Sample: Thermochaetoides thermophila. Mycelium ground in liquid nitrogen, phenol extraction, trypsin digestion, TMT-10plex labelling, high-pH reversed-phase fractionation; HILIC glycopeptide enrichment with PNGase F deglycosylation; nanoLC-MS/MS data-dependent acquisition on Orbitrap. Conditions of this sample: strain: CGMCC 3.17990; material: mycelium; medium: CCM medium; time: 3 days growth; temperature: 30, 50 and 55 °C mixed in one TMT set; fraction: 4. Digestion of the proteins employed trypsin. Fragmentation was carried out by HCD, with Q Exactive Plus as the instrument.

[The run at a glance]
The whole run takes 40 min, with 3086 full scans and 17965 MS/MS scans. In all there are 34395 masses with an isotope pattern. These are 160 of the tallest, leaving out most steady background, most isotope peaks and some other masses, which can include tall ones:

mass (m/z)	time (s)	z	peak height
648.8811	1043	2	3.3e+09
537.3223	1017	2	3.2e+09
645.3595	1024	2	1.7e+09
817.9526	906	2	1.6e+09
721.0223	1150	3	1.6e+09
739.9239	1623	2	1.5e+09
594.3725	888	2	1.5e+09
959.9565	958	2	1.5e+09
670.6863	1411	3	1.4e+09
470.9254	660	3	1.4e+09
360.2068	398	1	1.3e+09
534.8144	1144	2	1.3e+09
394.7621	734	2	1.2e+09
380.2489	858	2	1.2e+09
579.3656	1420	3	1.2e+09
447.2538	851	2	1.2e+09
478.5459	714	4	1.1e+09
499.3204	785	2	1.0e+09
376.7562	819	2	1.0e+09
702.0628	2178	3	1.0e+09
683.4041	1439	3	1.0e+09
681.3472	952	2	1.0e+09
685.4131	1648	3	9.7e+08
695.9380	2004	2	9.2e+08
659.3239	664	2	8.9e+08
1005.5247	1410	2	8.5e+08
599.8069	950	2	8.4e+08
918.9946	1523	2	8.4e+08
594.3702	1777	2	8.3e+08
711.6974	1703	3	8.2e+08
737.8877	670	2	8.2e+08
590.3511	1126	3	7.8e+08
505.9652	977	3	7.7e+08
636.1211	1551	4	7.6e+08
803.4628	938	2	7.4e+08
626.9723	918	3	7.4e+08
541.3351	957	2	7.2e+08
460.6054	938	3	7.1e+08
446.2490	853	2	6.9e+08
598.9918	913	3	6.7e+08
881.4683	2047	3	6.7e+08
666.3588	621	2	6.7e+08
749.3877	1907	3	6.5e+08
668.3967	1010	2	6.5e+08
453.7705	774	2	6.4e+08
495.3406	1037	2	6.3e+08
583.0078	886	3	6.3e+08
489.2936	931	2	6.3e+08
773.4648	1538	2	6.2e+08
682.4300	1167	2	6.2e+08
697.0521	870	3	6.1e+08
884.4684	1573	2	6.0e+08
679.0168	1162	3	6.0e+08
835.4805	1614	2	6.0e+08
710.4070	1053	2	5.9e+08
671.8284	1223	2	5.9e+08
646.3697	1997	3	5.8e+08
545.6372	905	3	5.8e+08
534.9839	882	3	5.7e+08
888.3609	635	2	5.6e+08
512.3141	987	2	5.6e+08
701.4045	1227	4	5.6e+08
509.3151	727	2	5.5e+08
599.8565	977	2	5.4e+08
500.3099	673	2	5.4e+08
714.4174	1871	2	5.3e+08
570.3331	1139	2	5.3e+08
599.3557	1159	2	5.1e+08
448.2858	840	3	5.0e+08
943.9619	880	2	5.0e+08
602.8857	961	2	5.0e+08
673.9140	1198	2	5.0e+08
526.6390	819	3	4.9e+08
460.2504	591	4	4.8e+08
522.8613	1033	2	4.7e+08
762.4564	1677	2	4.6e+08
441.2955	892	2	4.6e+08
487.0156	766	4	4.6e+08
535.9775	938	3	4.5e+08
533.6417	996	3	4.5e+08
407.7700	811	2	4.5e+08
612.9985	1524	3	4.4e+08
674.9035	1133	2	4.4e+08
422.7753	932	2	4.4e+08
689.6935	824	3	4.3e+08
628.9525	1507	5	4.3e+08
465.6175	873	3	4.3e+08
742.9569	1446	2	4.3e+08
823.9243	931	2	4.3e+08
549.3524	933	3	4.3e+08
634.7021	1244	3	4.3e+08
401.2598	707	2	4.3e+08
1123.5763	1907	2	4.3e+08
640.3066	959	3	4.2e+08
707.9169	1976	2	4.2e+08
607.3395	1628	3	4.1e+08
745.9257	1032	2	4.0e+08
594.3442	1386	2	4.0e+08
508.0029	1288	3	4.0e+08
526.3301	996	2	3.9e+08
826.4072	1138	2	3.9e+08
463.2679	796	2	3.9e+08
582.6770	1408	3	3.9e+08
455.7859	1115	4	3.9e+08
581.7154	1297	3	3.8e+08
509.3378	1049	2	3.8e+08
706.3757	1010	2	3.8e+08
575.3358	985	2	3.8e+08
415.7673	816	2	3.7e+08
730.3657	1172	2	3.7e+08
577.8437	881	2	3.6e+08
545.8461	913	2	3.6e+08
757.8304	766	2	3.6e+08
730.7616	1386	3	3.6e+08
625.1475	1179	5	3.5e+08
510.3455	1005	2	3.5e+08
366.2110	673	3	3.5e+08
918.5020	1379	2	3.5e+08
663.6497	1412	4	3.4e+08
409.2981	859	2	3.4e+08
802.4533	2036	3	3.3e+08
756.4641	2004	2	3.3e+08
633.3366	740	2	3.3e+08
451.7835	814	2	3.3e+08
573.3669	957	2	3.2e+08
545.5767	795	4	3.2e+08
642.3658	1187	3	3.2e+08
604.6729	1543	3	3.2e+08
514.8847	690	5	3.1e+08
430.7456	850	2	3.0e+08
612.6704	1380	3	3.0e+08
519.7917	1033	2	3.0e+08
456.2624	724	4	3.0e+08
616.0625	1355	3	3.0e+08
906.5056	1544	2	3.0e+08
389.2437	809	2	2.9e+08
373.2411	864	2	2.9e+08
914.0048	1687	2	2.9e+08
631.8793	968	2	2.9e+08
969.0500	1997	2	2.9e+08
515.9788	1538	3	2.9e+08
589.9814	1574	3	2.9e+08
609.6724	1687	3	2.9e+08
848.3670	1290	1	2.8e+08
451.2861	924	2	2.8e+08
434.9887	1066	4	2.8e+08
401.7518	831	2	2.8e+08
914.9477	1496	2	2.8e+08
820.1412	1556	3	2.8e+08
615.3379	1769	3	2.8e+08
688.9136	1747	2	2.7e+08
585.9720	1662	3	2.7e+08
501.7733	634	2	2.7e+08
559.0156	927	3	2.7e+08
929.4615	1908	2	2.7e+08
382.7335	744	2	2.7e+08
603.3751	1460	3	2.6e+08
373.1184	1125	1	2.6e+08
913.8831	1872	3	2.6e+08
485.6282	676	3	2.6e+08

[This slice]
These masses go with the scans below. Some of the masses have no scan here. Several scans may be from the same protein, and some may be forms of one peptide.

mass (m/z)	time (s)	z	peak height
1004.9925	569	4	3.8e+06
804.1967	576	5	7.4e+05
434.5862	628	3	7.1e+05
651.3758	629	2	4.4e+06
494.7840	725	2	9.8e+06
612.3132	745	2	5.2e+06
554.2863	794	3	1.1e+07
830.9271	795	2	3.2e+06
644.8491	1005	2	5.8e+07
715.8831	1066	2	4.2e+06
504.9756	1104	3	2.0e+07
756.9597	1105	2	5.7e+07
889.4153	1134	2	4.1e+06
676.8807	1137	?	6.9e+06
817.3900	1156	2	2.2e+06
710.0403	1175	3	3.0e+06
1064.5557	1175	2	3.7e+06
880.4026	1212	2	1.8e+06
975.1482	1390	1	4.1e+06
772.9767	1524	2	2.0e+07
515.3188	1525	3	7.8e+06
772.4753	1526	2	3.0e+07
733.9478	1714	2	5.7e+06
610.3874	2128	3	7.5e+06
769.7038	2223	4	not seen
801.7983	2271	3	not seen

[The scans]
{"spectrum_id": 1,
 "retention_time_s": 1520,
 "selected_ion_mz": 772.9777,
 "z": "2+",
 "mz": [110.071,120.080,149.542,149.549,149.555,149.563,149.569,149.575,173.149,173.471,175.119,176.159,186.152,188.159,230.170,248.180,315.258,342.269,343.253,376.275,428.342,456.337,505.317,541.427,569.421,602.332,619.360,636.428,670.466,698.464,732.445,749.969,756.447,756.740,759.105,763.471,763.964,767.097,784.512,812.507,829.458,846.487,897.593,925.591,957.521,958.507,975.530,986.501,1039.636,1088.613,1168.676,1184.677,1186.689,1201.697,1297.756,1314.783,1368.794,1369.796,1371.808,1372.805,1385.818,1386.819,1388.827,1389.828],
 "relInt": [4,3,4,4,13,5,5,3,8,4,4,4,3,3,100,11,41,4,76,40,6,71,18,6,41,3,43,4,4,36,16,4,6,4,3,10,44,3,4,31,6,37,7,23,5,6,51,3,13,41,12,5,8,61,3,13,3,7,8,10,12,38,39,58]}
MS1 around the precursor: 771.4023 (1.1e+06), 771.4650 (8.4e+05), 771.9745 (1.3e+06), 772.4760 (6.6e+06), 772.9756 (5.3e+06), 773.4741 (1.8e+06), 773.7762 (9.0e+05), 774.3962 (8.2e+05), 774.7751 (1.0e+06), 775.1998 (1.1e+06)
Marked peaks: 376.275 is y1; 505.317 is y2; 619.360 is y3; 732.445 is y4; 846.487 is y5; 975.530 is y6; 1088.613 is y7; 1201.697 is y8; 343.253 is b1; 456.337 is b2; 569.421 is b3; 698.464 is b4; 812.507 is b5; 925.591 is b6; 1039.636 is b7; 1168.676 is b8; 602.332 is y3-NH3; 829.458 is y5-NH3; 957.521 is y6-H2O; 958.507 is y6-NH3; 1184.677 is y8-NH3; 315.258 is a1; 428.342 is a2; 541.427 is a3; 670.466 is a4; 784.512 is a5; 897.593 is a6; 763.471 is prec-H2O 2+; 763.964 is prec-NH3 2+; 230.170 is tag ion
Potential peptides:
#1 (tmt)-ILIENINEK(tmt) isolated at M+1 0.99
Protein: Mitochondrial import inner membrane translocase subunit (CTHT_0023740, G0S516, Chaetomium thermophilum)

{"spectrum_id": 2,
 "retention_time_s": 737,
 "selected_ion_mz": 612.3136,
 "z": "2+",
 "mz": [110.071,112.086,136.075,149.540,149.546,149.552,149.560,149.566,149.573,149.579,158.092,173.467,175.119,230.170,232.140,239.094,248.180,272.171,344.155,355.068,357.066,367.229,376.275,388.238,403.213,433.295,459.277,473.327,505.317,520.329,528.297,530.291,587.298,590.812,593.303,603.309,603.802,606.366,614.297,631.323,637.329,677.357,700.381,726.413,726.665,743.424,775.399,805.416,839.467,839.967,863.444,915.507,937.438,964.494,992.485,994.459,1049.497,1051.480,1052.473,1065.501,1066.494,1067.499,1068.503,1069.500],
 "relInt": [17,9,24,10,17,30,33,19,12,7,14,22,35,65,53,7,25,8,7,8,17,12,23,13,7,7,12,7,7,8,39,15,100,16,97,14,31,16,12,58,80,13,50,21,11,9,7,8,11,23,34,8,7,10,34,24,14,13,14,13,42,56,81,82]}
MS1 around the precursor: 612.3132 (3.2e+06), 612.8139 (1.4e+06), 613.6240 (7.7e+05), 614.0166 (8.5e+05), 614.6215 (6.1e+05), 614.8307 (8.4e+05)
Marked peaks: 175.119 is y1; 232.140 is y2; 637.329 is y5; 937.438 is y9; 587.298 is b5; 700.381 is b6; 863.444 is b7; 992.485 is b8; 158.092 is y1-NH3; 344.155 is y3-NH3; 964.494 is a8; 603.309 is prec-H2O 2+; 603.802 is prec-NH3 2+; 112.086 is Imm-R-NH3; 136.075 is Imm-Y; 230.170 is tag ion
Potential peptides:
#1 (tmt)-GGGADLYEGR 0.99
Protein: Nineteen complex-related protein 2-domain-containing protein (CTHT_0074550, G0SI54, Chaetomium thermophilum)

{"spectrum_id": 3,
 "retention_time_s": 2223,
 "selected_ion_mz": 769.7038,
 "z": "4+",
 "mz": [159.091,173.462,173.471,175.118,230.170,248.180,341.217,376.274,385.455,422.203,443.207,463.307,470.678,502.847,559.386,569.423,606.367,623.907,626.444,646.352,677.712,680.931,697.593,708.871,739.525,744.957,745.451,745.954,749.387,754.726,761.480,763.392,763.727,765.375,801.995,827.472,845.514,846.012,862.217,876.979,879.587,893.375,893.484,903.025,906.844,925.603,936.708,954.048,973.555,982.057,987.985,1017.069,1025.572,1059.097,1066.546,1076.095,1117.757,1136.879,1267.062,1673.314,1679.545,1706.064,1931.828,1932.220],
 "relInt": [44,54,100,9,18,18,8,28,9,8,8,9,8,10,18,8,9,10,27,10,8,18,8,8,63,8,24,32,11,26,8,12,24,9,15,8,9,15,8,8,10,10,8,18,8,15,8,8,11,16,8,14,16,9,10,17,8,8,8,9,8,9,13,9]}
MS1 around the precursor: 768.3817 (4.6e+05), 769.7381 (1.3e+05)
Marked peaks: 376.274 is y1; 502.847 is y5 2+; 1117.757 is y6; 559.386 is y6 2+; 623.907 is y7 2+; 680.931 is y8 2+; 745.451 is y9 2+; 801.995 is y10 2+; 845.514 is y11 2+; 903.025 is y12 2+; 982.057 is y14 2+; 1025.572 is y15 2+; 1076.095 is y16 2+; 569.423 is b3; 626.444 is b4; 739.525 is b5; 925.603 is b6; 973.555 is y14-NH3 2+; 1017.069 is y15-NH3 2+; 159.091 is Imm-W; 230.170 is tag ion; 745.954 is y9 2+ isotope; 846.012 is y11 2+ isotope
Potential peptides:
#1 (tmt)-LLLGIWTSGTDSIENELSALK(tmt)K(tmt) 0.99
Protein: Uncharacterized protein (CTHT_0071830, G0SFR4, Chaetomium thermophilum)

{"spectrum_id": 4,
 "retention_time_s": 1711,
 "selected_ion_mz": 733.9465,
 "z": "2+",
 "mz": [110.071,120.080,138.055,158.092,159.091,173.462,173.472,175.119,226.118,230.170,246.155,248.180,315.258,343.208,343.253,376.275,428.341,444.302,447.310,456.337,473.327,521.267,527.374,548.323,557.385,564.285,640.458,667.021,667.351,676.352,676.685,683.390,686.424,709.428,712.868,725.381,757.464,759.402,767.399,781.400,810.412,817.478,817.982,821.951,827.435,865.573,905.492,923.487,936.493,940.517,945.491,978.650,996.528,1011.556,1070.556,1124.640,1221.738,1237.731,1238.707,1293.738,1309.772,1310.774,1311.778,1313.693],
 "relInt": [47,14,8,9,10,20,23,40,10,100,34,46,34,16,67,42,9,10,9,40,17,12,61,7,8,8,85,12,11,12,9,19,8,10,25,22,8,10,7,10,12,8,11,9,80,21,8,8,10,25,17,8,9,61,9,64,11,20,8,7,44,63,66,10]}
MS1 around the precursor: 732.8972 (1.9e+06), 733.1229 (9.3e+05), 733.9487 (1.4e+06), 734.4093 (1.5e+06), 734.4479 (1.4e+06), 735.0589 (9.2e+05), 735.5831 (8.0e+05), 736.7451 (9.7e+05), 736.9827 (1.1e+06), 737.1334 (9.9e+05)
Marked peaks: 175.119 is y1; 246.155 is y2; 827.435 is y7; 940.517 is y8; 1011.556 is y9; 1124.640 is y10; 343.253 is b1; 456.337 is b2; 527.374 is b3; 640.458 is b4; 865.573 is b6; 978.650 is b7; 1221.738 is b9; 158.092 is y1-NH3; 810.412 is y7-NH3; 923.487 is y8-NH3; 315.258 is a1; 428.341 is a2; 226.118 is int PQ; 230.170 is tag ion
Potential peptides:
#1 (tmt)-LIALPQLNEAR 0.99
Protein: TATA-binding protein-associated factor mot1 (CTHT_0026210, G0S6C0, Chaetomium thermophilum)

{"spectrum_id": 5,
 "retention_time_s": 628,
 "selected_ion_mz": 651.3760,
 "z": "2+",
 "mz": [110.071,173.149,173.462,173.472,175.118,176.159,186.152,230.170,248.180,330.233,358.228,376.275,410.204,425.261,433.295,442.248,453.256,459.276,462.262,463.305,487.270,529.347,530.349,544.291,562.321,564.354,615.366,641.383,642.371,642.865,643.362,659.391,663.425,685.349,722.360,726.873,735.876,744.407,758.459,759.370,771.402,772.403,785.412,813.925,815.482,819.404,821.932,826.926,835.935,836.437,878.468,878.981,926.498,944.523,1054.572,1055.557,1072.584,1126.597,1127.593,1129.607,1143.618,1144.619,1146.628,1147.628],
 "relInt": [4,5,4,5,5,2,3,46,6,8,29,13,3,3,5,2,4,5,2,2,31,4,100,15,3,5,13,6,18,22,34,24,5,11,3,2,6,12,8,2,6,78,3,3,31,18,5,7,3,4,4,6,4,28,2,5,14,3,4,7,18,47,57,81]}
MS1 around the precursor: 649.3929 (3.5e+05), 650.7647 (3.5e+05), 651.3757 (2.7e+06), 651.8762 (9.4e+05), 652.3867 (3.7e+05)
Marked peaks: 376.275 is y1; 433.295 is y2; 530.349 is y3; 659.391 is y4; 758.459 is y5; 815.482 is y6; 944.523 is y7; 358.228 is b1; 487.270 is b2; 544.291 is b3; 643.362 is b4; 772.403 is b5; 641.383 is y4-H2O; 330.233 is a1; 459.276 is a2; 615.366 is a4; 744.407 is a5; 642.371 is prec-H2O 2+; 642.865 is prec-NH3 2+; 230.170 is tag ion
Potential peptides:
#1 (tmt)-QEGVEPGK(tmt) 0.99
Protein: Very long-chain fatty acid transport protein (CTHT_0047700, G0SAT4, Chaetomium thermophilum)

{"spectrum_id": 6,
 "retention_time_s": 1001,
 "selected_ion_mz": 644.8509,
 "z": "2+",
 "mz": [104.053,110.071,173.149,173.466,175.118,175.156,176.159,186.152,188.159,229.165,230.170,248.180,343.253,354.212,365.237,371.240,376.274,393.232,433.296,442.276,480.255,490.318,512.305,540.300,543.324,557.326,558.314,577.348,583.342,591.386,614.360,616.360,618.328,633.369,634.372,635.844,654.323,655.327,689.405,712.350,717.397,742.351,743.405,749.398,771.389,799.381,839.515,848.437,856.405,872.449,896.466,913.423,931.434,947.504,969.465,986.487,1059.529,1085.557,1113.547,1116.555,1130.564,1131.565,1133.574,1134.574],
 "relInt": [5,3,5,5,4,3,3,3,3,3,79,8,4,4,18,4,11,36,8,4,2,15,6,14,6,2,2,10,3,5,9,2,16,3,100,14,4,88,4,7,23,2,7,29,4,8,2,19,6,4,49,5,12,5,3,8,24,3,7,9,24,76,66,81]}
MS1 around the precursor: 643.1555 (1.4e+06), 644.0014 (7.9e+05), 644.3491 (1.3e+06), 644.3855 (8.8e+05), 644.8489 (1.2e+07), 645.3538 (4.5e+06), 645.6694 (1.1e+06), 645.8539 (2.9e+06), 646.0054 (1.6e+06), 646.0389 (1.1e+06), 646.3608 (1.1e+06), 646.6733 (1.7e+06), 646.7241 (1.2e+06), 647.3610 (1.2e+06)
Marked peaks: 376.274 is y1; 433.296 is y2; 490.318 is y3; 577.348 is y4; 634.372 is y5; 749.398 is y6; 896.466 is y7; 393.232 is b1; 540.300 is b2; 655.327 is b3; 712.350 is b4; 799.381 is b5; 856.405 is b6; 913.423 is b7; 616.360 is y5-H2O; 365.237 is a1; 512.305 is a2; 771.389 is a5; 635.844 is prec-H2O 2+; 230.170 is tag ion
Potential peptides:
#1 (tmt)-YFDGSGGK(tmt) 0.99
Protein: Mitochondrial respiratory chain complexes assembly protein rca1-like protein (CTHT_0029080, G0S820, Chaetomium thermophilum)

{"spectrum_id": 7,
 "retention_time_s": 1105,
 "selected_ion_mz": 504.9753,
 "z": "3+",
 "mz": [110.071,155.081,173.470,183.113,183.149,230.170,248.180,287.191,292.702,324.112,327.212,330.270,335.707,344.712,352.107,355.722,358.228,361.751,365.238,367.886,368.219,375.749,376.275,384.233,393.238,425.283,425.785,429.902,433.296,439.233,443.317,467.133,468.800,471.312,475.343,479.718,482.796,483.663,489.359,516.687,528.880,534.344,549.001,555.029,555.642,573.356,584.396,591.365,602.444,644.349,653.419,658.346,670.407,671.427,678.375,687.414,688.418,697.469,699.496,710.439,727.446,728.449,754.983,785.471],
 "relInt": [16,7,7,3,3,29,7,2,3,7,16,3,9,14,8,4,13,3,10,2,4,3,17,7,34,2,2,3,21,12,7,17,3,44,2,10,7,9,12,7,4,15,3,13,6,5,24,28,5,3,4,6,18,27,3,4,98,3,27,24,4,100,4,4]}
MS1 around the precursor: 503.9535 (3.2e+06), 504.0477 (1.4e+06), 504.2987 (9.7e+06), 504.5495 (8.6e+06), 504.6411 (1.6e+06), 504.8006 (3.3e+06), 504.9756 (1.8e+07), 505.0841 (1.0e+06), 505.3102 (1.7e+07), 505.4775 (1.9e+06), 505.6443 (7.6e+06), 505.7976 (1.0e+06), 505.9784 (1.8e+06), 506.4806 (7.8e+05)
Marked peaks: 376.275 is y1; 433.296 is y2; 534.344 is y3; 591.365 is y4; 688.418 is y5; 344.712 is y5 2+; 785.471 is y6; 393.238 is y6 2+; 287.191 is b1; 358.228 is b2; 471.312 is b3; 584.396 is b4; 671.427 is b5; 728.449 is b6; 573.356 is y4-H2O; 670.407 is y5-H2O; 335.707 is y5-H2O 2+; 384.233 is y6-H2O 2+; 653.419 is b5-H2O; 710.439 is b6-H2O; 443.317 is a3; 155.081 is int GP; 230.170 is tag ion
Potential peptides:
#1 (tmt)-GAILSGPPGTGK(tmt) 0.99
Protein: Mitochondrial respiratory chain complexes assembly protein rca1-like protein (CTHT_0029080, G0S820, Chaetomium thermophilum)

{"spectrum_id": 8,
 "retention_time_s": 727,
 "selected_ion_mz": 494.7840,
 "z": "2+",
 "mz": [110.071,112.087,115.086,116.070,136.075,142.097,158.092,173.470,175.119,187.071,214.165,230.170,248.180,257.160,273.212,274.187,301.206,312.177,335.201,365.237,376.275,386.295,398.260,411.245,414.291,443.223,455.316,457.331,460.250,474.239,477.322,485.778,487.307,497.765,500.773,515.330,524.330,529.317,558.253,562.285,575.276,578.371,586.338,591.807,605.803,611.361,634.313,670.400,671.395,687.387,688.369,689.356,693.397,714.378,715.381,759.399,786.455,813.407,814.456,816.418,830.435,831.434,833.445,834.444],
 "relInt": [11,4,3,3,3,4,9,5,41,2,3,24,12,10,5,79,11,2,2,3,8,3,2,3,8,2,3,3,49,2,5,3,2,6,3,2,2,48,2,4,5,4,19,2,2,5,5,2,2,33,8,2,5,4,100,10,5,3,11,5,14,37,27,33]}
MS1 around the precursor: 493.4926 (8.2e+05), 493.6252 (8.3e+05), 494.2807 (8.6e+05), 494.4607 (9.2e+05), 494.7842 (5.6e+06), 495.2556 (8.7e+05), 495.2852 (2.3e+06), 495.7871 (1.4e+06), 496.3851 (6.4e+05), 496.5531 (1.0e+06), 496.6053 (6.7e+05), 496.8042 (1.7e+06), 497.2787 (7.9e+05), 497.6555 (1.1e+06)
Marked peaks: 175.119 is y1; 274.187 is y2; 460.250 is y4; 575.276 is y5; 301.206 is b1; 414.291 is b2; 529.317 is b3; 586.338 is b4; 715.381 is b5; 814.456 is b6; 158.092 is y1-NH3; 257.160 is y2-NH3; 443.223 is y4-NH3; 558.253 is y5-NH3; 273.212 is a1; 386.295 is a2; 687.387 is a5; 786.455 is a6; 485.778 is prec-H2O 2+; 187.071 is int GE; 112.087 is Imm-R-NH3; 230.170 is tag ion
Potential peptides:
#1 (tmt)-ALN(deam)GEVR 0.99
Protein: Mitochondrial respiratory chain complexes assembly protein rca1-like protein (CTHT_0029080, G0S820, Chaetomium thermophilum)

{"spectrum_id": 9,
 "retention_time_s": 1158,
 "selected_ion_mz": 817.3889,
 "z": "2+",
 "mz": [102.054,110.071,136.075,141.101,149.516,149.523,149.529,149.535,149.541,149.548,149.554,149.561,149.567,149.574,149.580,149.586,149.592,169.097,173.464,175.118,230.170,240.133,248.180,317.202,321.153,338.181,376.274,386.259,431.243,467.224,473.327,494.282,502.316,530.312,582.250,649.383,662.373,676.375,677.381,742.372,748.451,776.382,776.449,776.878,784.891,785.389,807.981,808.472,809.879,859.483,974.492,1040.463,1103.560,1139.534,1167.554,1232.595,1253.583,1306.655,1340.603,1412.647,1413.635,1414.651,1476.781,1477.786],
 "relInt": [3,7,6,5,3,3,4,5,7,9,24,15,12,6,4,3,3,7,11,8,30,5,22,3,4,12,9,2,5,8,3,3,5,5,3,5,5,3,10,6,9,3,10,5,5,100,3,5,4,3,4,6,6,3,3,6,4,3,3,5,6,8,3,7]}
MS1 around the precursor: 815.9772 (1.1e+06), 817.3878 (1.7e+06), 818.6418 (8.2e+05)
Marked peaks: 175.118 is y1; 338.181 is y2; 467.224 is y3; 582.250 is y4; 317.202 is b1; 431.243 is b2; 530.312 is b3; 677.381 is b4; 776.449 is b5; 1167.554 is b8; 321.153 is y2-NH3; 1040.463 is y8-CH4SO; 1139.534 is y9-CH4SO; 1253.583 is y10-CH4SO; 859.483 is b6-CH4SO; 1103.560 is b8-CH4SO; 1232.595 is b9-CH4SO; 502.316 is a3; 649.383 is a4; 748.451 is a5; 785.389 is prec-CH4SO 2+; 102.054 is Imm-E; 136.075 is Imm-Y; 230.170 is tag ion
Potential peptides:
#1 (tmt)-SNVFVM(ox)EDEYR 0.99
Protein: Bud site selection protein (CTHT_0035890, G0S724, Chaetomium thermophilum)

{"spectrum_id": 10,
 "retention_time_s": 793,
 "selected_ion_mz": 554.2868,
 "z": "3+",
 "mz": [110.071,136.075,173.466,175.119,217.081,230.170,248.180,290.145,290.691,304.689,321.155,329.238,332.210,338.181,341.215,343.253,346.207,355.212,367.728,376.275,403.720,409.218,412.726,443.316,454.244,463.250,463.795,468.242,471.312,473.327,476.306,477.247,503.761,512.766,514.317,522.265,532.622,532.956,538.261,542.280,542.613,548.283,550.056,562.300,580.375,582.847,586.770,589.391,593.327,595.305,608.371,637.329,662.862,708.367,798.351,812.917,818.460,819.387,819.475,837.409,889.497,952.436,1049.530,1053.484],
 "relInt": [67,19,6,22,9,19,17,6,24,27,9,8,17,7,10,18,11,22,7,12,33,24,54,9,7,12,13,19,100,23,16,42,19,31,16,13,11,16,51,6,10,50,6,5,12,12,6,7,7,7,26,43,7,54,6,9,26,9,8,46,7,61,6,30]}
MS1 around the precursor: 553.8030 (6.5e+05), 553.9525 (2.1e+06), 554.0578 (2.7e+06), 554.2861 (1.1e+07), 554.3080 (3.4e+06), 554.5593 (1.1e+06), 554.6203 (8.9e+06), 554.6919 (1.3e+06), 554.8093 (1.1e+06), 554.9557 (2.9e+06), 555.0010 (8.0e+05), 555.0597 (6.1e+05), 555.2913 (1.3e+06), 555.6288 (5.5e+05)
Marked peaks: 175.119 is y1; 338.181 is y2; 409.218 is y3; 538.261 is y4; 637.329 is y5; 708.367 is y6; 837.409 is y7; 952.436 is y8; 1053.484 is y9; 343.253 is b1; 471.312 is b2; 608.371 is b3; 304.689 is b3 2+; 355.212 is b4 2+; 412.726 is b5 2+; 477.247 is b6 2+; 512.766 is b7 2+; 562.300 is b8 2+; 321.155 is y2-NH3; 586.770 is y10-H2O 2+; 346.207 is b4-H2O 2+; 403.720 is b5-H2O 2+; 468.242 is b6-H2O 2+; 503.761 is b7-H2O 2+; 443.316 is a2; 580.375 is a3; 548.283 is prec-H2O 3+; 217.081 is int TD; 110.071 is Imm-H; 136.075 is Imm-Y; 230.170 is tag ion
Potential peptides:
#1 (tmt)-LQHTDEAVEAYR 0.99
Protein: Bud site selection protein (CTHT_0035890, G0S724, Chaetomium thermophilum)

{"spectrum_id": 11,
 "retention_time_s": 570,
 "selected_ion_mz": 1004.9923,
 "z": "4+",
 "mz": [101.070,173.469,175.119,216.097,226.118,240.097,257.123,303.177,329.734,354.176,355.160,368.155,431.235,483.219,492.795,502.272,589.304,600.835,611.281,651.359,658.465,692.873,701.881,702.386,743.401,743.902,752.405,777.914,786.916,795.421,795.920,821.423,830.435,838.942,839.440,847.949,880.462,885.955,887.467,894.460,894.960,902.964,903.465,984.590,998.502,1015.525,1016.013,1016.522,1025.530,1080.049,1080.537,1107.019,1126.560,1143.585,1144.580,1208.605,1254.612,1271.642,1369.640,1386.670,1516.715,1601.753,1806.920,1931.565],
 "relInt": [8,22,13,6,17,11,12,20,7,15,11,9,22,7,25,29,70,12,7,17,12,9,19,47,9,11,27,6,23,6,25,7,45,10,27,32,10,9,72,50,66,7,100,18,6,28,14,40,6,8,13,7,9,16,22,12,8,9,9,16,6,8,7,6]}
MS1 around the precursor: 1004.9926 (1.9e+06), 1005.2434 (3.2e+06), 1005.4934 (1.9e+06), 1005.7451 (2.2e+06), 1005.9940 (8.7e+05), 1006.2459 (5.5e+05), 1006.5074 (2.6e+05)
Marked peaks: 175.119 is y1; 303.177 is y2; 431.235 is y3; 502.272 is y4; 589.304 is y5; 702.386 is y6; 887.467 is y8; 1015.525 is y9; 1143.585 is y10; 1271.642 is y11; 1386.670 is y12; 1601.753 is y14; 658.465 is b2; 329.734 is b2 2+; 984.590 is b5; 492.795 is b5 2+; 600.835 is b7 2+; 651.359 is b8 2+; 701.881 is b9 2+; 752.405 is b10 2+; 795.920 is b11 2+; 839.440 is b12 2+; 903.465 is b13 2+; 1016.013 is b15 2+; 1080.049 is b16 2+; 1144.580 is b17 2+; 1208.605 is b18 2+; 998.502 is y9-NH3; 1126.560 is y10-NH3; 1254.612 is y11-NH3; 1369.640 is y12-NH3; 692.873 is b9-H2O 2+; 743.401 is b10-H2O 2+; 786.916 is b11-H2O 2+; 894.460 is b13-H2O 2+; 894.960 is b13-NH3 2+; 216.097 is int SQ; 226.118 is int QP; 257.123 is int QQ; 354.176 is int QPQ; 483.219 is int PQQQ(deam); 611.281 is int PQQQ(deam)Q; 101.070 is Imm-Q; 743.902 is b10-H2O 2+ isotope
Potential peptides:
#1 (tmt)-AK(tmt)PNDSETTTSSQPQQQ(deam)QSQDQQQGQLSAQQR 0.30
#2 (tmt)-AK(tmt)PNDSETTTSSQPQQ(deam)QQSQDQQQGQLSAQQR 0.30
#3 (tmt)-AK(tmt)PNDSETTTSSQPQ(deam)QQQSQDQQQGQLSAQQR 0.20
#4 (tmt)-AK(tmt)PNDSETTTSSQPQQQQ(deam)SQDQQQGQLSAQQR 0.10
Protein: Mitochondrial respiratory chain complexes assembly protein rca1-like protein (CTHT_0029080, G0S820, Chaetomium thermophilum)

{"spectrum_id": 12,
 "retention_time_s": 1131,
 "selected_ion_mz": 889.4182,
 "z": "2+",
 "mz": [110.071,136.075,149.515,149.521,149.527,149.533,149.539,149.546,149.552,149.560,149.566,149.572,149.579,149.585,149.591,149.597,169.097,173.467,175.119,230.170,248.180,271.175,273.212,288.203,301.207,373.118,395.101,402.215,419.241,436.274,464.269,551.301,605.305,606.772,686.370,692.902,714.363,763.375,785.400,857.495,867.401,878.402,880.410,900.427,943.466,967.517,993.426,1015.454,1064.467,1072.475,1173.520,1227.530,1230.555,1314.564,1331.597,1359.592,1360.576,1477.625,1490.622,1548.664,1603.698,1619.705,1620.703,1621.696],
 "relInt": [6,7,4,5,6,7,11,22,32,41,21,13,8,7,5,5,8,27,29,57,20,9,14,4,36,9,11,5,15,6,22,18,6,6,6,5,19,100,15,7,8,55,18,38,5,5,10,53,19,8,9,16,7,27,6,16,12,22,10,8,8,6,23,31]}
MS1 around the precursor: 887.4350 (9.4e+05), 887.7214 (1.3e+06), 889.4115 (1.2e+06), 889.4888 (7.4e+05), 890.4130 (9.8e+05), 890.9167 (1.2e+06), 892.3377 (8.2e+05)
Marked peaks: 175.119 is y1; 288.203 is y2; 419.241 is y3; 605.305 is y5; 763.375 is y7; 878.402 is y8; 993.426 is y9; 1064.467 is y10; 1227.530 is y11; 1314.564 is y12; 1477.625 is y13; 301.207 is b1; 464.269 is b2; 551.301 is b3; 714.363 is b4; 785.400 is b5; 900.427 is b6; 1015.454 is b7; 1072.475 is b8; 1173.520 is b9; 1230.555 is b10; 1359.592 is b11; 1490.622 is b12; 1603.698 is b13; 271.175 is y2-NH3; 402.215 is y3-NH3; 273.212 is a1; 436.274 is a2; 686.370 is a4; 1331.597 is a11; 880.410 is prec-H2O 2+; 136.075 is Imm-Y; 230.170 is tag ion
Potential peptides:
#1 (tmt)-AYSYADDGTGEMIR 0.99
Protein: Bud site selection protein (CTHT_0035890, G0S724, Chaetomium thermophilum)

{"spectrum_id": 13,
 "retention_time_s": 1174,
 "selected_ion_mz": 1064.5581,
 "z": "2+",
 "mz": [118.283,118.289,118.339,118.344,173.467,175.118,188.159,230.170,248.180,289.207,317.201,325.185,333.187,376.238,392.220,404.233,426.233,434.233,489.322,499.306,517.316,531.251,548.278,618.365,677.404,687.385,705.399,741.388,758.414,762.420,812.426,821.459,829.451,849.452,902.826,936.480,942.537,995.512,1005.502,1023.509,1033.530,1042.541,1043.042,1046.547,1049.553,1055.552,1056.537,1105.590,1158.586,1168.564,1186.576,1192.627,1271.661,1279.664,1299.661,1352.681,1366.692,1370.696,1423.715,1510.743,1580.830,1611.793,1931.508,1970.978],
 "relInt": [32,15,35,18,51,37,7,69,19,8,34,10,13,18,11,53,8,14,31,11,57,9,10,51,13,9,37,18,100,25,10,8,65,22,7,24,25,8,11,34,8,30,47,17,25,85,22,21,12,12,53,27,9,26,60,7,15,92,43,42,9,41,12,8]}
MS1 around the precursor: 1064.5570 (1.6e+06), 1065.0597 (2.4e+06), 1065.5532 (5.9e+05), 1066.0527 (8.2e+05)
Marked peaks: 175.118 is y1; 333.187 is y3; 434.233 is y4; 548.278 is y5; 758.414 is y7; 829.451 is y8; 942.537 is y9; 1105.590 is y10; 1192.627 is y11; 1279.664 is y12; 1366.692 is y13; 1423.715 is y14; 1510.743 is y15; 1611.793 is y16; 317.201 is b1; 404.233 is b2; 517.316 is b3; 618.365 is b4; 705.399 is b5; 762.420 is b6; 849.452 is b7; 936.480 is b8; 1023.509 is b9; 1186.576 is b10; 1299.661 is b11; 1370.696 is b12; 1580.830 is b14; 531.251 is y5-NH3; 741.388 is y7-NH3; 812.426 is y8-NH3; 499.306 is b3-H2O; 687.385 is b5-H2O; 1005.502 is b9-H2O; 1168.564 is b10-H2O; 1352.681 is b12-H2O; 289.207 is a1; 376.238 is a2; 489.322 is a3; 677.404 is a5; 821.459 is a7; 995.512 is a9; 1158.586 is a10; 1271.661 is a11; 1055.552 is prec-H2O 2+; 325.185 is int PIN; 426.233 is int PINT; 230.170 is tag ion
Potential peptides:
#1 (tmt)-SSLTSGSSSYIAPINTSAR 0.99
Protein: Uracil catabolism protein (CTHT_0027580, G0S764, Chaetomium thermophilum)

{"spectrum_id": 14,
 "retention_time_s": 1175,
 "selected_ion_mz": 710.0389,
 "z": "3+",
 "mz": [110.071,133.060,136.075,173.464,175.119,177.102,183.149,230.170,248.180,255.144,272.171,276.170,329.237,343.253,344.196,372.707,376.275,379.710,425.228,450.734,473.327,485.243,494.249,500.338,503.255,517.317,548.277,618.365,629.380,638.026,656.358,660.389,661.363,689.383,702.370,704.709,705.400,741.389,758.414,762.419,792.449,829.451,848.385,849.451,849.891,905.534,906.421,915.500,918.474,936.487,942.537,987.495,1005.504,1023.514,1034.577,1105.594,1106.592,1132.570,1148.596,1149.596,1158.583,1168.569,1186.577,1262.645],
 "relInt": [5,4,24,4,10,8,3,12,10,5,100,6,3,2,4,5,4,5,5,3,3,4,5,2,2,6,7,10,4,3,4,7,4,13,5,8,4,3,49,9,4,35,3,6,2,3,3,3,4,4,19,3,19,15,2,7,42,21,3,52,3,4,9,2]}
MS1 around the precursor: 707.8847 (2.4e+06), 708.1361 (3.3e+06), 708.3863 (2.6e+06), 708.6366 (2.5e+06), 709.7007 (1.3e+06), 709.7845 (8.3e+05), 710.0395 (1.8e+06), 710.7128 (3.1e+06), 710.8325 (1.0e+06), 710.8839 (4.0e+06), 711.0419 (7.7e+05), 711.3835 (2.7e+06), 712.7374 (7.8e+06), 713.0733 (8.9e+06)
The same neutral mass as scan 13, in a different charge state and at about the same time. The peaks in common include scan 13's b9, b10, y1, y5, y7, y8, y9 and y10.
Marked peaks: 175.119 is y1; 548.277 is y5; 661.363 is y6; 758.414 is y7; 379.710 is y7 2+; 829.451 is y8; 942.537 is y9; 1105.594 is y10; 517.317 is b3; 618.365 is b4; 705.400 is b5; 762.419 is b6; 849.451 is b7; 936.487 is b8; 1023.514 is b9; 1186.577 is b10; 741.389 is y7-NH3; 1262.645 is y12-NH3; 918.474 is b8-H2O; 1005.504 is b9-H2O; 1168.569 is b10-H2O; 1158.583 is a10; 136.075 is Imm-Y; 230.170 is tag ion
Potential peptides:
#1 (tmt)-SSLTSGSSSYIAPINTSAR 0.99
Protein: Uracil catabolism protein (CTHT_0027580, G0S764, Chaetomium thermophilum)

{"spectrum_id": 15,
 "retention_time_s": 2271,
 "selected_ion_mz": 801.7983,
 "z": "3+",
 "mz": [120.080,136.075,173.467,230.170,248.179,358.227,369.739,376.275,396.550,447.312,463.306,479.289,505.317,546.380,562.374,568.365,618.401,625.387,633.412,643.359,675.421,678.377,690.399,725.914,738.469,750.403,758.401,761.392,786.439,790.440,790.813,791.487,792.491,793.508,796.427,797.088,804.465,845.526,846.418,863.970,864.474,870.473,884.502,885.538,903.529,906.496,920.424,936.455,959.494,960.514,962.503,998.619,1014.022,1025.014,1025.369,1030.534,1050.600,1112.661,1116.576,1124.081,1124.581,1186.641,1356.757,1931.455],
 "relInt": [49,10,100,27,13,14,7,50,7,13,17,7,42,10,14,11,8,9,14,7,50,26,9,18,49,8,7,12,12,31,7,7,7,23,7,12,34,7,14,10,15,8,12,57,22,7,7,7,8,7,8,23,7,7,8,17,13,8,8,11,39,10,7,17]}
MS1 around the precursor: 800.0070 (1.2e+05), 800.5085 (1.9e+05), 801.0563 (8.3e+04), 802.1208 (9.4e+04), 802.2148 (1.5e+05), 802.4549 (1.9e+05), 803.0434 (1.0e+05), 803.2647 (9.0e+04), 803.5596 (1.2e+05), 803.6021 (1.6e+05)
Marked peaks: no ion series assigned
Potential peptides: not identified

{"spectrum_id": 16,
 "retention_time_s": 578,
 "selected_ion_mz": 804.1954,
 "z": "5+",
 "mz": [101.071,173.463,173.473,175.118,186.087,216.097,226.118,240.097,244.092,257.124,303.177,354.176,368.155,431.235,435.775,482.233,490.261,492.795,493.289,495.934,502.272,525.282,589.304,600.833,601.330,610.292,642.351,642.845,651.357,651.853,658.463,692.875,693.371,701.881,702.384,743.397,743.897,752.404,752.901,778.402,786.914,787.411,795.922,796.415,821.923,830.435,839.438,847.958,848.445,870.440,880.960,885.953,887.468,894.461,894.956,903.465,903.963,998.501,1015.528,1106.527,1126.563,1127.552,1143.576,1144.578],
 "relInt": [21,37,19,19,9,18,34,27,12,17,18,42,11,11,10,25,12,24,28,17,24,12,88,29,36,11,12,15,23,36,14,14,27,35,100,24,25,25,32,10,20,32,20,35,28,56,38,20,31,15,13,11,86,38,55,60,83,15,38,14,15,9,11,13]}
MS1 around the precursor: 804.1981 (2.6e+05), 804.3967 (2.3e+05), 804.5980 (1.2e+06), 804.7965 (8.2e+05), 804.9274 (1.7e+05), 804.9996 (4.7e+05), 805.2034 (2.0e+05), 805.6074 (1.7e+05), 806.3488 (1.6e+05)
Marked peaks: 175.118 is y1; 303.177 is y2; 431.235 is y3; 502.272 is y4; 589.304 is y5; 702.384 is y6; 887.468 is y8; 1015.528 is y9; 1143.576 is y10; 1106.527 is y19 2+; 658.463 is b2; 492.795 is b5 2+; 600.833 is b7 2+; 651.357 is b8 2+; 701.881 is b9 2+; 752.404 is b10 2+; 795.922 is b11 2+; 839.438 is b12 2+; 903.465 is b13 2+; 1144.578 is b17 2+; 870.440 is y8-NH3; 998.501 is y9-NH3; 1126.563 is y10-NH3; 642.351 is b8-H2O 2+; 642.845 is b8-NH3 2+; 692.875 is b9-H2O 2+; 693.371 is b9-NH3 2+; 743.397 is b10-H2O 2+; 743.897 is b10-NH3 2+; 786.914 is b11-H2O 2+; 787.411 is b11-NH3 2+; 894.461 is b13-H2O 2+; 894.956 is b13-NH3 2+; 186.087 is int QG; 216.097 is int SQ; 226.118 is int QP; 244.092 is int QD; 257.124 is int QQ; 354.176 is int QPQ; 482.233 is int QPQQ; 101.071 is Imm-Q; 601.330 is b7 2+ isotope; 752.901 is b10 2+ isotope; 903.963 is b13 2+ isotope
Potential peptides:
#1 (tmt)-AK(tmt)PNDSETTTSSQPQQQ(deam)QSQDQQQGQLSAQQR 0.20
#2 (tmt)-AK(tmt)PNDSETTTSSQPQ(deam)QQQSQDQQQGQLSAQQR 0.20
#3 (tmt)-AK(tmt)PNDSETTTSSQPQQ(deam)QQSQDQQQGQLSAQQR 0.15
#4 (tmt)-AK(tmt)PNDSETTTSSQPQQQQ(deam)SQDQQQGQLSAQQR 0.05
Protein: Mitochondrial respiratory chain complexes assembly protein rca1-like protein (CTHT_0029080, G0S820, Chaetomium thermophilum), if the peptide is right

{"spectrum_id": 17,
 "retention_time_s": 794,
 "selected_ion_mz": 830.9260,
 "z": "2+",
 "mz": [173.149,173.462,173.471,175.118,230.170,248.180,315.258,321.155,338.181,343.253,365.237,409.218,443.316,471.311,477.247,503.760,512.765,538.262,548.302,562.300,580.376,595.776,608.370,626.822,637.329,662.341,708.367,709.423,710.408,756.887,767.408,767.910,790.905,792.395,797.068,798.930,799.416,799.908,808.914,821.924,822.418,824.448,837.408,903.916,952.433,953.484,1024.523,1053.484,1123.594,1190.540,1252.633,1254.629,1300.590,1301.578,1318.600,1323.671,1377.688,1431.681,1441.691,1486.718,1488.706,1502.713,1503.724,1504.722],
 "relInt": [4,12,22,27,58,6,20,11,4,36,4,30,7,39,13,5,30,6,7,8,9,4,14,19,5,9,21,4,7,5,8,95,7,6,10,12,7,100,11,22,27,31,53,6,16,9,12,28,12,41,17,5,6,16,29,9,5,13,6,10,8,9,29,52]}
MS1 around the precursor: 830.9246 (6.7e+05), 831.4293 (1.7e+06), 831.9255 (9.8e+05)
Same neutral mass as scan 10, in a different charge state and at about the same time. Shared peaks include that scan's y2, y3, y4, y5, y6, y7, y8 and y9.
Marked peaks: 175.118 is y1; 338.181 is y2; 409.218 is y3; 538.262 is y4; 637.329 is y5; 708.367 is y6; 837.408 is y7; 952.433 is y8; 1053.484 is y9; 1190.540 is y10; 595.776 is y10 2+; 1318.600 is y11; 343.253 is b1; 471.311 is b2; 608.370 is b3; 709.423 is b4; 824.448 is b5; 953.484 is b6; 477.247 is b6 2+; 1024.523 is b7; 512.765 is b7 2+; 1123.594 is b8; 562.300 is b8 2+; 1252.633 is b9; 626.822 is b9 2+; 1323.671 is b10; 662.341 is b10 2+; 321.155 is y2-NH3; 1300.590 is y11-H2O; 1301.578 is y11-NH3; 503.760 is b7-H2O 2+; 315.258 is a1; 443.316 is a2; 580.376 is a3; 821.924 is prec-H2O 2+; 822.418 is prec-NH3 2+; 230.170 is tag ion
Potential peptides:
#1 (tmt)-LQHTDEAVEAYR 0.99
Protein: Bud site selection protein (CTHT_0035890, G0S724, Chaetomium thermophilum)

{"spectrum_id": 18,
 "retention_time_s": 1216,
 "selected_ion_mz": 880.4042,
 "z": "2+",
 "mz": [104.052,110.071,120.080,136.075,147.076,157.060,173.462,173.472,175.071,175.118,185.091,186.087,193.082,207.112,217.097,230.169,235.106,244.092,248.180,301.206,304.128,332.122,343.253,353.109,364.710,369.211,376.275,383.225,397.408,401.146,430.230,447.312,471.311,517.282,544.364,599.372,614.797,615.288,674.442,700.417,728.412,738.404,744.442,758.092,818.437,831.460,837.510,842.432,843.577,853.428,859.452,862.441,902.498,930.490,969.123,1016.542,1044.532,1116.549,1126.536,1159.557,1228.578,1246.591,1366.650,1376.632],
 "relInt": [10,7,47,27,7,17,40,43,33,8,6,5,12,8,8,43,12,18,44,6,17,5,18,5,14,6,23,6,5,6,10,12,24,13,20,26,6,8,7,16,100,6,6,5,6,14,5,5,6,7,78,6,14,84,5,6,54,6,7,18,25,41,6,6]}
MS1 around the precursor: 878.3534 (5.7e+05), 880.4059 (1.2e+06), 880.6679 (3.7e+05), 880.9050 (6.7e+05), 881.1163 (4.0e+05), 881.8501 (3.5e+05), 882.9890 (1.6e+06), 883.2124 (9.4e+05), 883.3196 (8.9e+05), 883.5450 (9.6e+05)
Marked peaks: 193.082 is y2; 343.253 is b1; 471.311 is b2; 599.372 is b3; 728.412 is b4; 859.452 is b5; 930.490 is b6; 1044.532 is b7; 1159.557 is b8; 1246.591 is b9; 175.071 is y2-H2O; 842.432 is b5-NH3; 1228.578 is b9-H2O; 1376.632 is b10-NH3; 700.417 is a4; 831.460 is a5; 902.498 is a6; 1016.542 is a7; 186.087 is int AN; 207.112 is int SF-CO; 217.097 is int SF-H2O; 235.106 is int SF; 104.052 is Imm-M; 120.080 is Imm-F; 230.169 is tag ion
Potential peptides:
#1 (tmt)-IQQEMANN(deam)SFSSSS 0.90
Protein: Mitochondrial import inner membrane translocase subunit (CTHT_0023740, G0S516, Chaetomium thermophilum)

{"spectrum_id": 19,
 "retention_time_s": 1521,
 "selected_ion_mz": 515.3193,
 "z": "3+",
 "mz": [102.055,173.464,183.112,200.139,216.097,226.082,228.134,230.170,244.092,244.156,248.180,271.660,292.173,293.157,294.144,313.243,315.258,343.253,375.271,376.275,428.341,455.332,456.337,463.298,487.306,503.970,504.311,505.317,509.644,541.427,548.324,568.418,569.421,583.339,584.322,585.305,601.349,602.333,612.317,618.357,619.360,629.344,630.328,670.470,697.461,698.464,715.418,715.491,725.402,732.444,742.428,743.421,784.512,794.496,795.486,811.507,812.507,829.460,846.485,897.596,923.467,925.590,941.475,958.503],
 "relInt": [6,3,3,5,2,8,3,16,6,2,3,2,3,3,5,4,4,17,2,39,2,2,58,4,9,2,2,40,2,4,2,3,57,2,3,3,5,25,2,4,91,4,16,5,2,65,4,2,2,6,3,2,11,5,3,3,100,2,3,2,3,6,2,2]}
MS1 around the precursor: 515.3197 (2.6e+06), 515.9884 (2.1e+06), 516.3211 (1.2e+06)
Marked peaks: 376.275 is y1; 505.317 is y2; 619.360 is y3; 732.444 is y4; 846.485 is y5; 601.349 is y8 2+; 343.253 is b1; 456.337 is b2; 569.421 is b3; 698.464 is b4; 812.507 is b5; 925.590 is b6; 487.306 is y2-H2O; 244.156 is y2-H2O 2+; 602.333 is y3-NH3; 715.418 is y4-NH3; 829.460 is y5-NH3; 958.503 is y6-NH3; 794.496 is b5-H2O; 795.486 is b5-NH3; 315.258 is a1; 428.341 is a2; 541.427 is a3; 670.470 is a4; 784.512 is a5; 897.596 is a6; 509.644 is prec-NH3 3+; 200.139 is int NI-CO; 216.097 is int EN-CO; 226.082 is int EN-H2O; 228.134 is int NI; 244.092 is int EN; 102.055 is Imm-E; 230.170 is tag ion
Potential peptides:
#1 (tmt)-ILIENINEK(tmt) 0.99
Protein: Mitochondrial import inner membrane translocase subunit (CTHT_0023740, G0S516, Chaetomium thermophilum)

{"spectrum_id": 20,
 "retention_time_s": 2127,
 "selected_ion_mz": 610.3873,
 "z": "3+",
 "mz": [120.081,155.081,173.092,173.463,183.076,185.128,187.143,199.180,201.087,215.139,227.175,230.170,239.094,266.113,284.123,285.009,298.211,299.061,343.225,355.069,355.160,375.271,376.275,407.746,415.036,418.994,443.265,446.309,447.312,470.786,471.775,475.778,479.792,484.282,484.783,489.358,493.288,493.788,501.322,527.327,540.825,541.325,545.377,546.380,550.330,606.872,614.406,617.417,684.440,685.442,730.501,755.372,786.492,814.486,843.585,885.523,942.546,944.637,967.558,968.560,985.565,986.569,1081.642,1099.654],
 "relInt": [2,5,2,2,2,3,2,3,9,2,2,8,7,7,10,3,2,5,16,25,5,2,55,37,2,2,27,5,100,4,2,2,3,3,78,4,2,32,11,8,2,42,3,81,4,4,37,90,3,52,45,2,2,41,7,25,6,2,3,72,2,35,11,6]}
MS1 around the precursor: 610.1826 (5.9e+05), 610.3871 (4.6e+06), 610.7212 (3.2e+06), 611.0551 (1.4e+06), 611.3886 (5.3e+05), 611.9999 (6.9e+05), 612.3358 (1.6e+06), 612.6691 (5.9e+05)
Marked peaks: 376.275 is y1; 447.312 is y2; 546.380 is y3; 617.417 is y4; 730.501 is y5; 843.585 is y6; 944.637 is y7; 501.322 is b3; 614.406 is b4; 685.442 is b5; 814.486 is b6; 885.523 is b7; 986.569 is b8; 1099.654 is b9; 968.560 is b8-H2O; 1081.642 is b9-H2O; 786.492 is a6; 155.081 is int AT-H2O; 173.092 is int AT; 183.076 is int AE-H2O; 185.128 is int LA; 187.143 is int TL-CO; 199.180 is int LL-CO; 201.087 is int AE; 215.139 is int TL; 227.175 is int LL; 298.211 is int LAL; 230.170 is tag ion
Potential peptides:
#1 (tmt)-SLALAEATLLAVAK(tmt) 0.99
Protein: pH-response regulator protein palC (CTHT_0057520, G0SCK1, Chaetomium thermophilum)

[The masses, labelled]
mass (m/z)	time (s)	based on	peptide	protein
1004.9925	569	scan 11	(tmt)-AK(tmt)PNDSETTTSSQPQQQ(deam)QSQDQQQGQLSAQQR (site uncertain)	Mitochondrial respiratory chain complexes assembly protein rca1-like protein (G0S820)
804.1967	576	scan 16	(tmt)-AK(tmt)PNDSETTTSSQPQQQ(deam)QSQDQQQGQLSAQQR (only a guess)	Mitochondrial respiratory chain complexes assembly protein rca1-like protein (G0S820), if the peptide is right
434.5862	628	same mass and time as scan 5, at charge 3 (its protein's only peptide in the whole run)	(tmt)-QEGVEPGK(tmt)	Very long-chain fatty acid transport protein (G0SAT4) (rests on one peptide)
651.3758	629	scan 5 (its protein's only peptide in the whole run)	(tmt)-QEGVEPGK(tmt)	Very long-chain fatty acid transport protein (G0SAT4) (rests on one peptide)
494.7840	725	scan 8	(tmt)-ALN(deam)GEVR	Mitochondrial respiratory chain complexes assembly protein rca1-like protein (G0S820)
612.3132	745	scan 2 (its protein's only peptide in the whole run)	(tmt)-GGGADLYEGR	Nineteen complex-related protein 2-domain-containing protein (G0SI54) (rests on one peptide)
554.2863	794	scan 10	(tmt)-LQHTDEAVEAYR	Bud site selection protein (G0S724)
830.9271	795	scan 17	(tmt)-LQHTDEAVEAYR	Bud site selection protein (G0S724)
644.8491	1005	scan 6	(tmt)-YFDGSGGK(tmt)	Mitochondrial respiratory chain complexes assembly protein rca1-like protein (G0S820)
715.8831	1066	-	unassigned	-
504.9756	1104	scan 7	(tmt)-GAILSGPPGTGK(tmt)	Mitochondrial respiratory chain complexes assembly protein rca1-like protein (G0S820)
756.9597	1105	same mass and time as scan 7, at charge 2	(tmt)-GAILSGPPGTGK(tmt)	Mitochondrial respiratory chain complexes assembly protein rca1-like protein (G0S820)
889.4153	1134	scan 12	(tmt)-AYSYADDGTGEMIR	Bud site selection protein (G0S724)
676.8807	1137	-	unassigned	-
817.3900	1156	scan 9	(tmt)-SNVFVM(ox)EDEYR	Bud site selection protein (G0S724)
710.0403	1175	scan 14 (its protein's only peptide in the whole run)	(tmt)-SSLTSGSSSYIAPINTSAR	Uracil catabolism protein (G0S764) (rests on one peptide)
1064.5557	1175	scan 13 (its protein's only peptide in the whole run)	(tmt)-SSLTSGSSSYIAPINTSAR	Uracil catabolism protein (G0S764) (rests on one peptide)
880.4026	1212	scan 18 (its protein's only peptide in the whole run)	(tmt)-IQQEMANN(deam)SFSSSS	Mitochondrial import inner membrane translocase subunit (G0S516) (rests on one peptide)
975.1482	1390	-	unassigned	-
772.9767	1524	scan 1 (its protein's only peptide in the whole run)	(tmt)-ILIENINEK(tmt) isolated at M+1	Mitochondrial import inner membrane translocase subunit (G0S516) (rests on one peptide)
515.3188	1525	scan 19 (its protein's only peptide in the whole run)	(tmt)-ILIENINEK(tmt)	Mitochondrial import inner membrane translocase subunit (G0S516) (rests on one peptide)
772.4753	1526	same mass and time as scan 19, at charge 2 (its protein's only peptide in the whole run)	(tmt)-ILIENINEK(tmt)	Mitochondrial import inner membrane translocase subunit (G0S516) (rests on one peptide)
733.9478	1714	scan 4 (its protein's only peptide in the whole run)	(tmt)-LIALPQLNEAR	TATA-binding protein-associated factor mot1 (G0S6C0) (rests on one peptide)
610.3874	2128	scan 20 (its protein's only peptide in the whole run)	(tmt)-SLALAEATLLAVAK(tmt)	pH-response regulator protein palC (G0SCK1) (rests on one peptide)
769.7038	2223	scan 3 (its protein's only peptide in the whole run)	(tmt)-LLLGIWTSGTDSIENELSALK(tmt)K(tmt)	Uncharacterized protein (G0SFR4) (rests on one peptide)
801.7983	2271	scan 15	unassigned	-

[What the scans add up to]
- Scans 1, 18 and 19: 2 peptides of Mitochondrial import inner membrane translocase subunit (CTHT_0023740, G0S516, Chaetomium thermophilum). These scans cover residues 25-33 and 76-89 of its 89 residues.
- Scans 6, 7, 8 and 11: 4 peptides of Mitochondrial respiratory chain complexes assembly protein rca1-like protein (CTHT_0029080, G0S820, Chaetomium thermophilum). These scans cover residues 126-132, 170-201, 492-503 and 908-915 of its 953 residues. Scan 16 may belong here too.
- Scans 9, 10, 12 and 17: 3 peptides of Bud site selection protein (CTHT_0035890, G0S724, Chaetomium thermophilum). These scans cover residues 144-157, 425-435 and 582-593 of its 694 residues.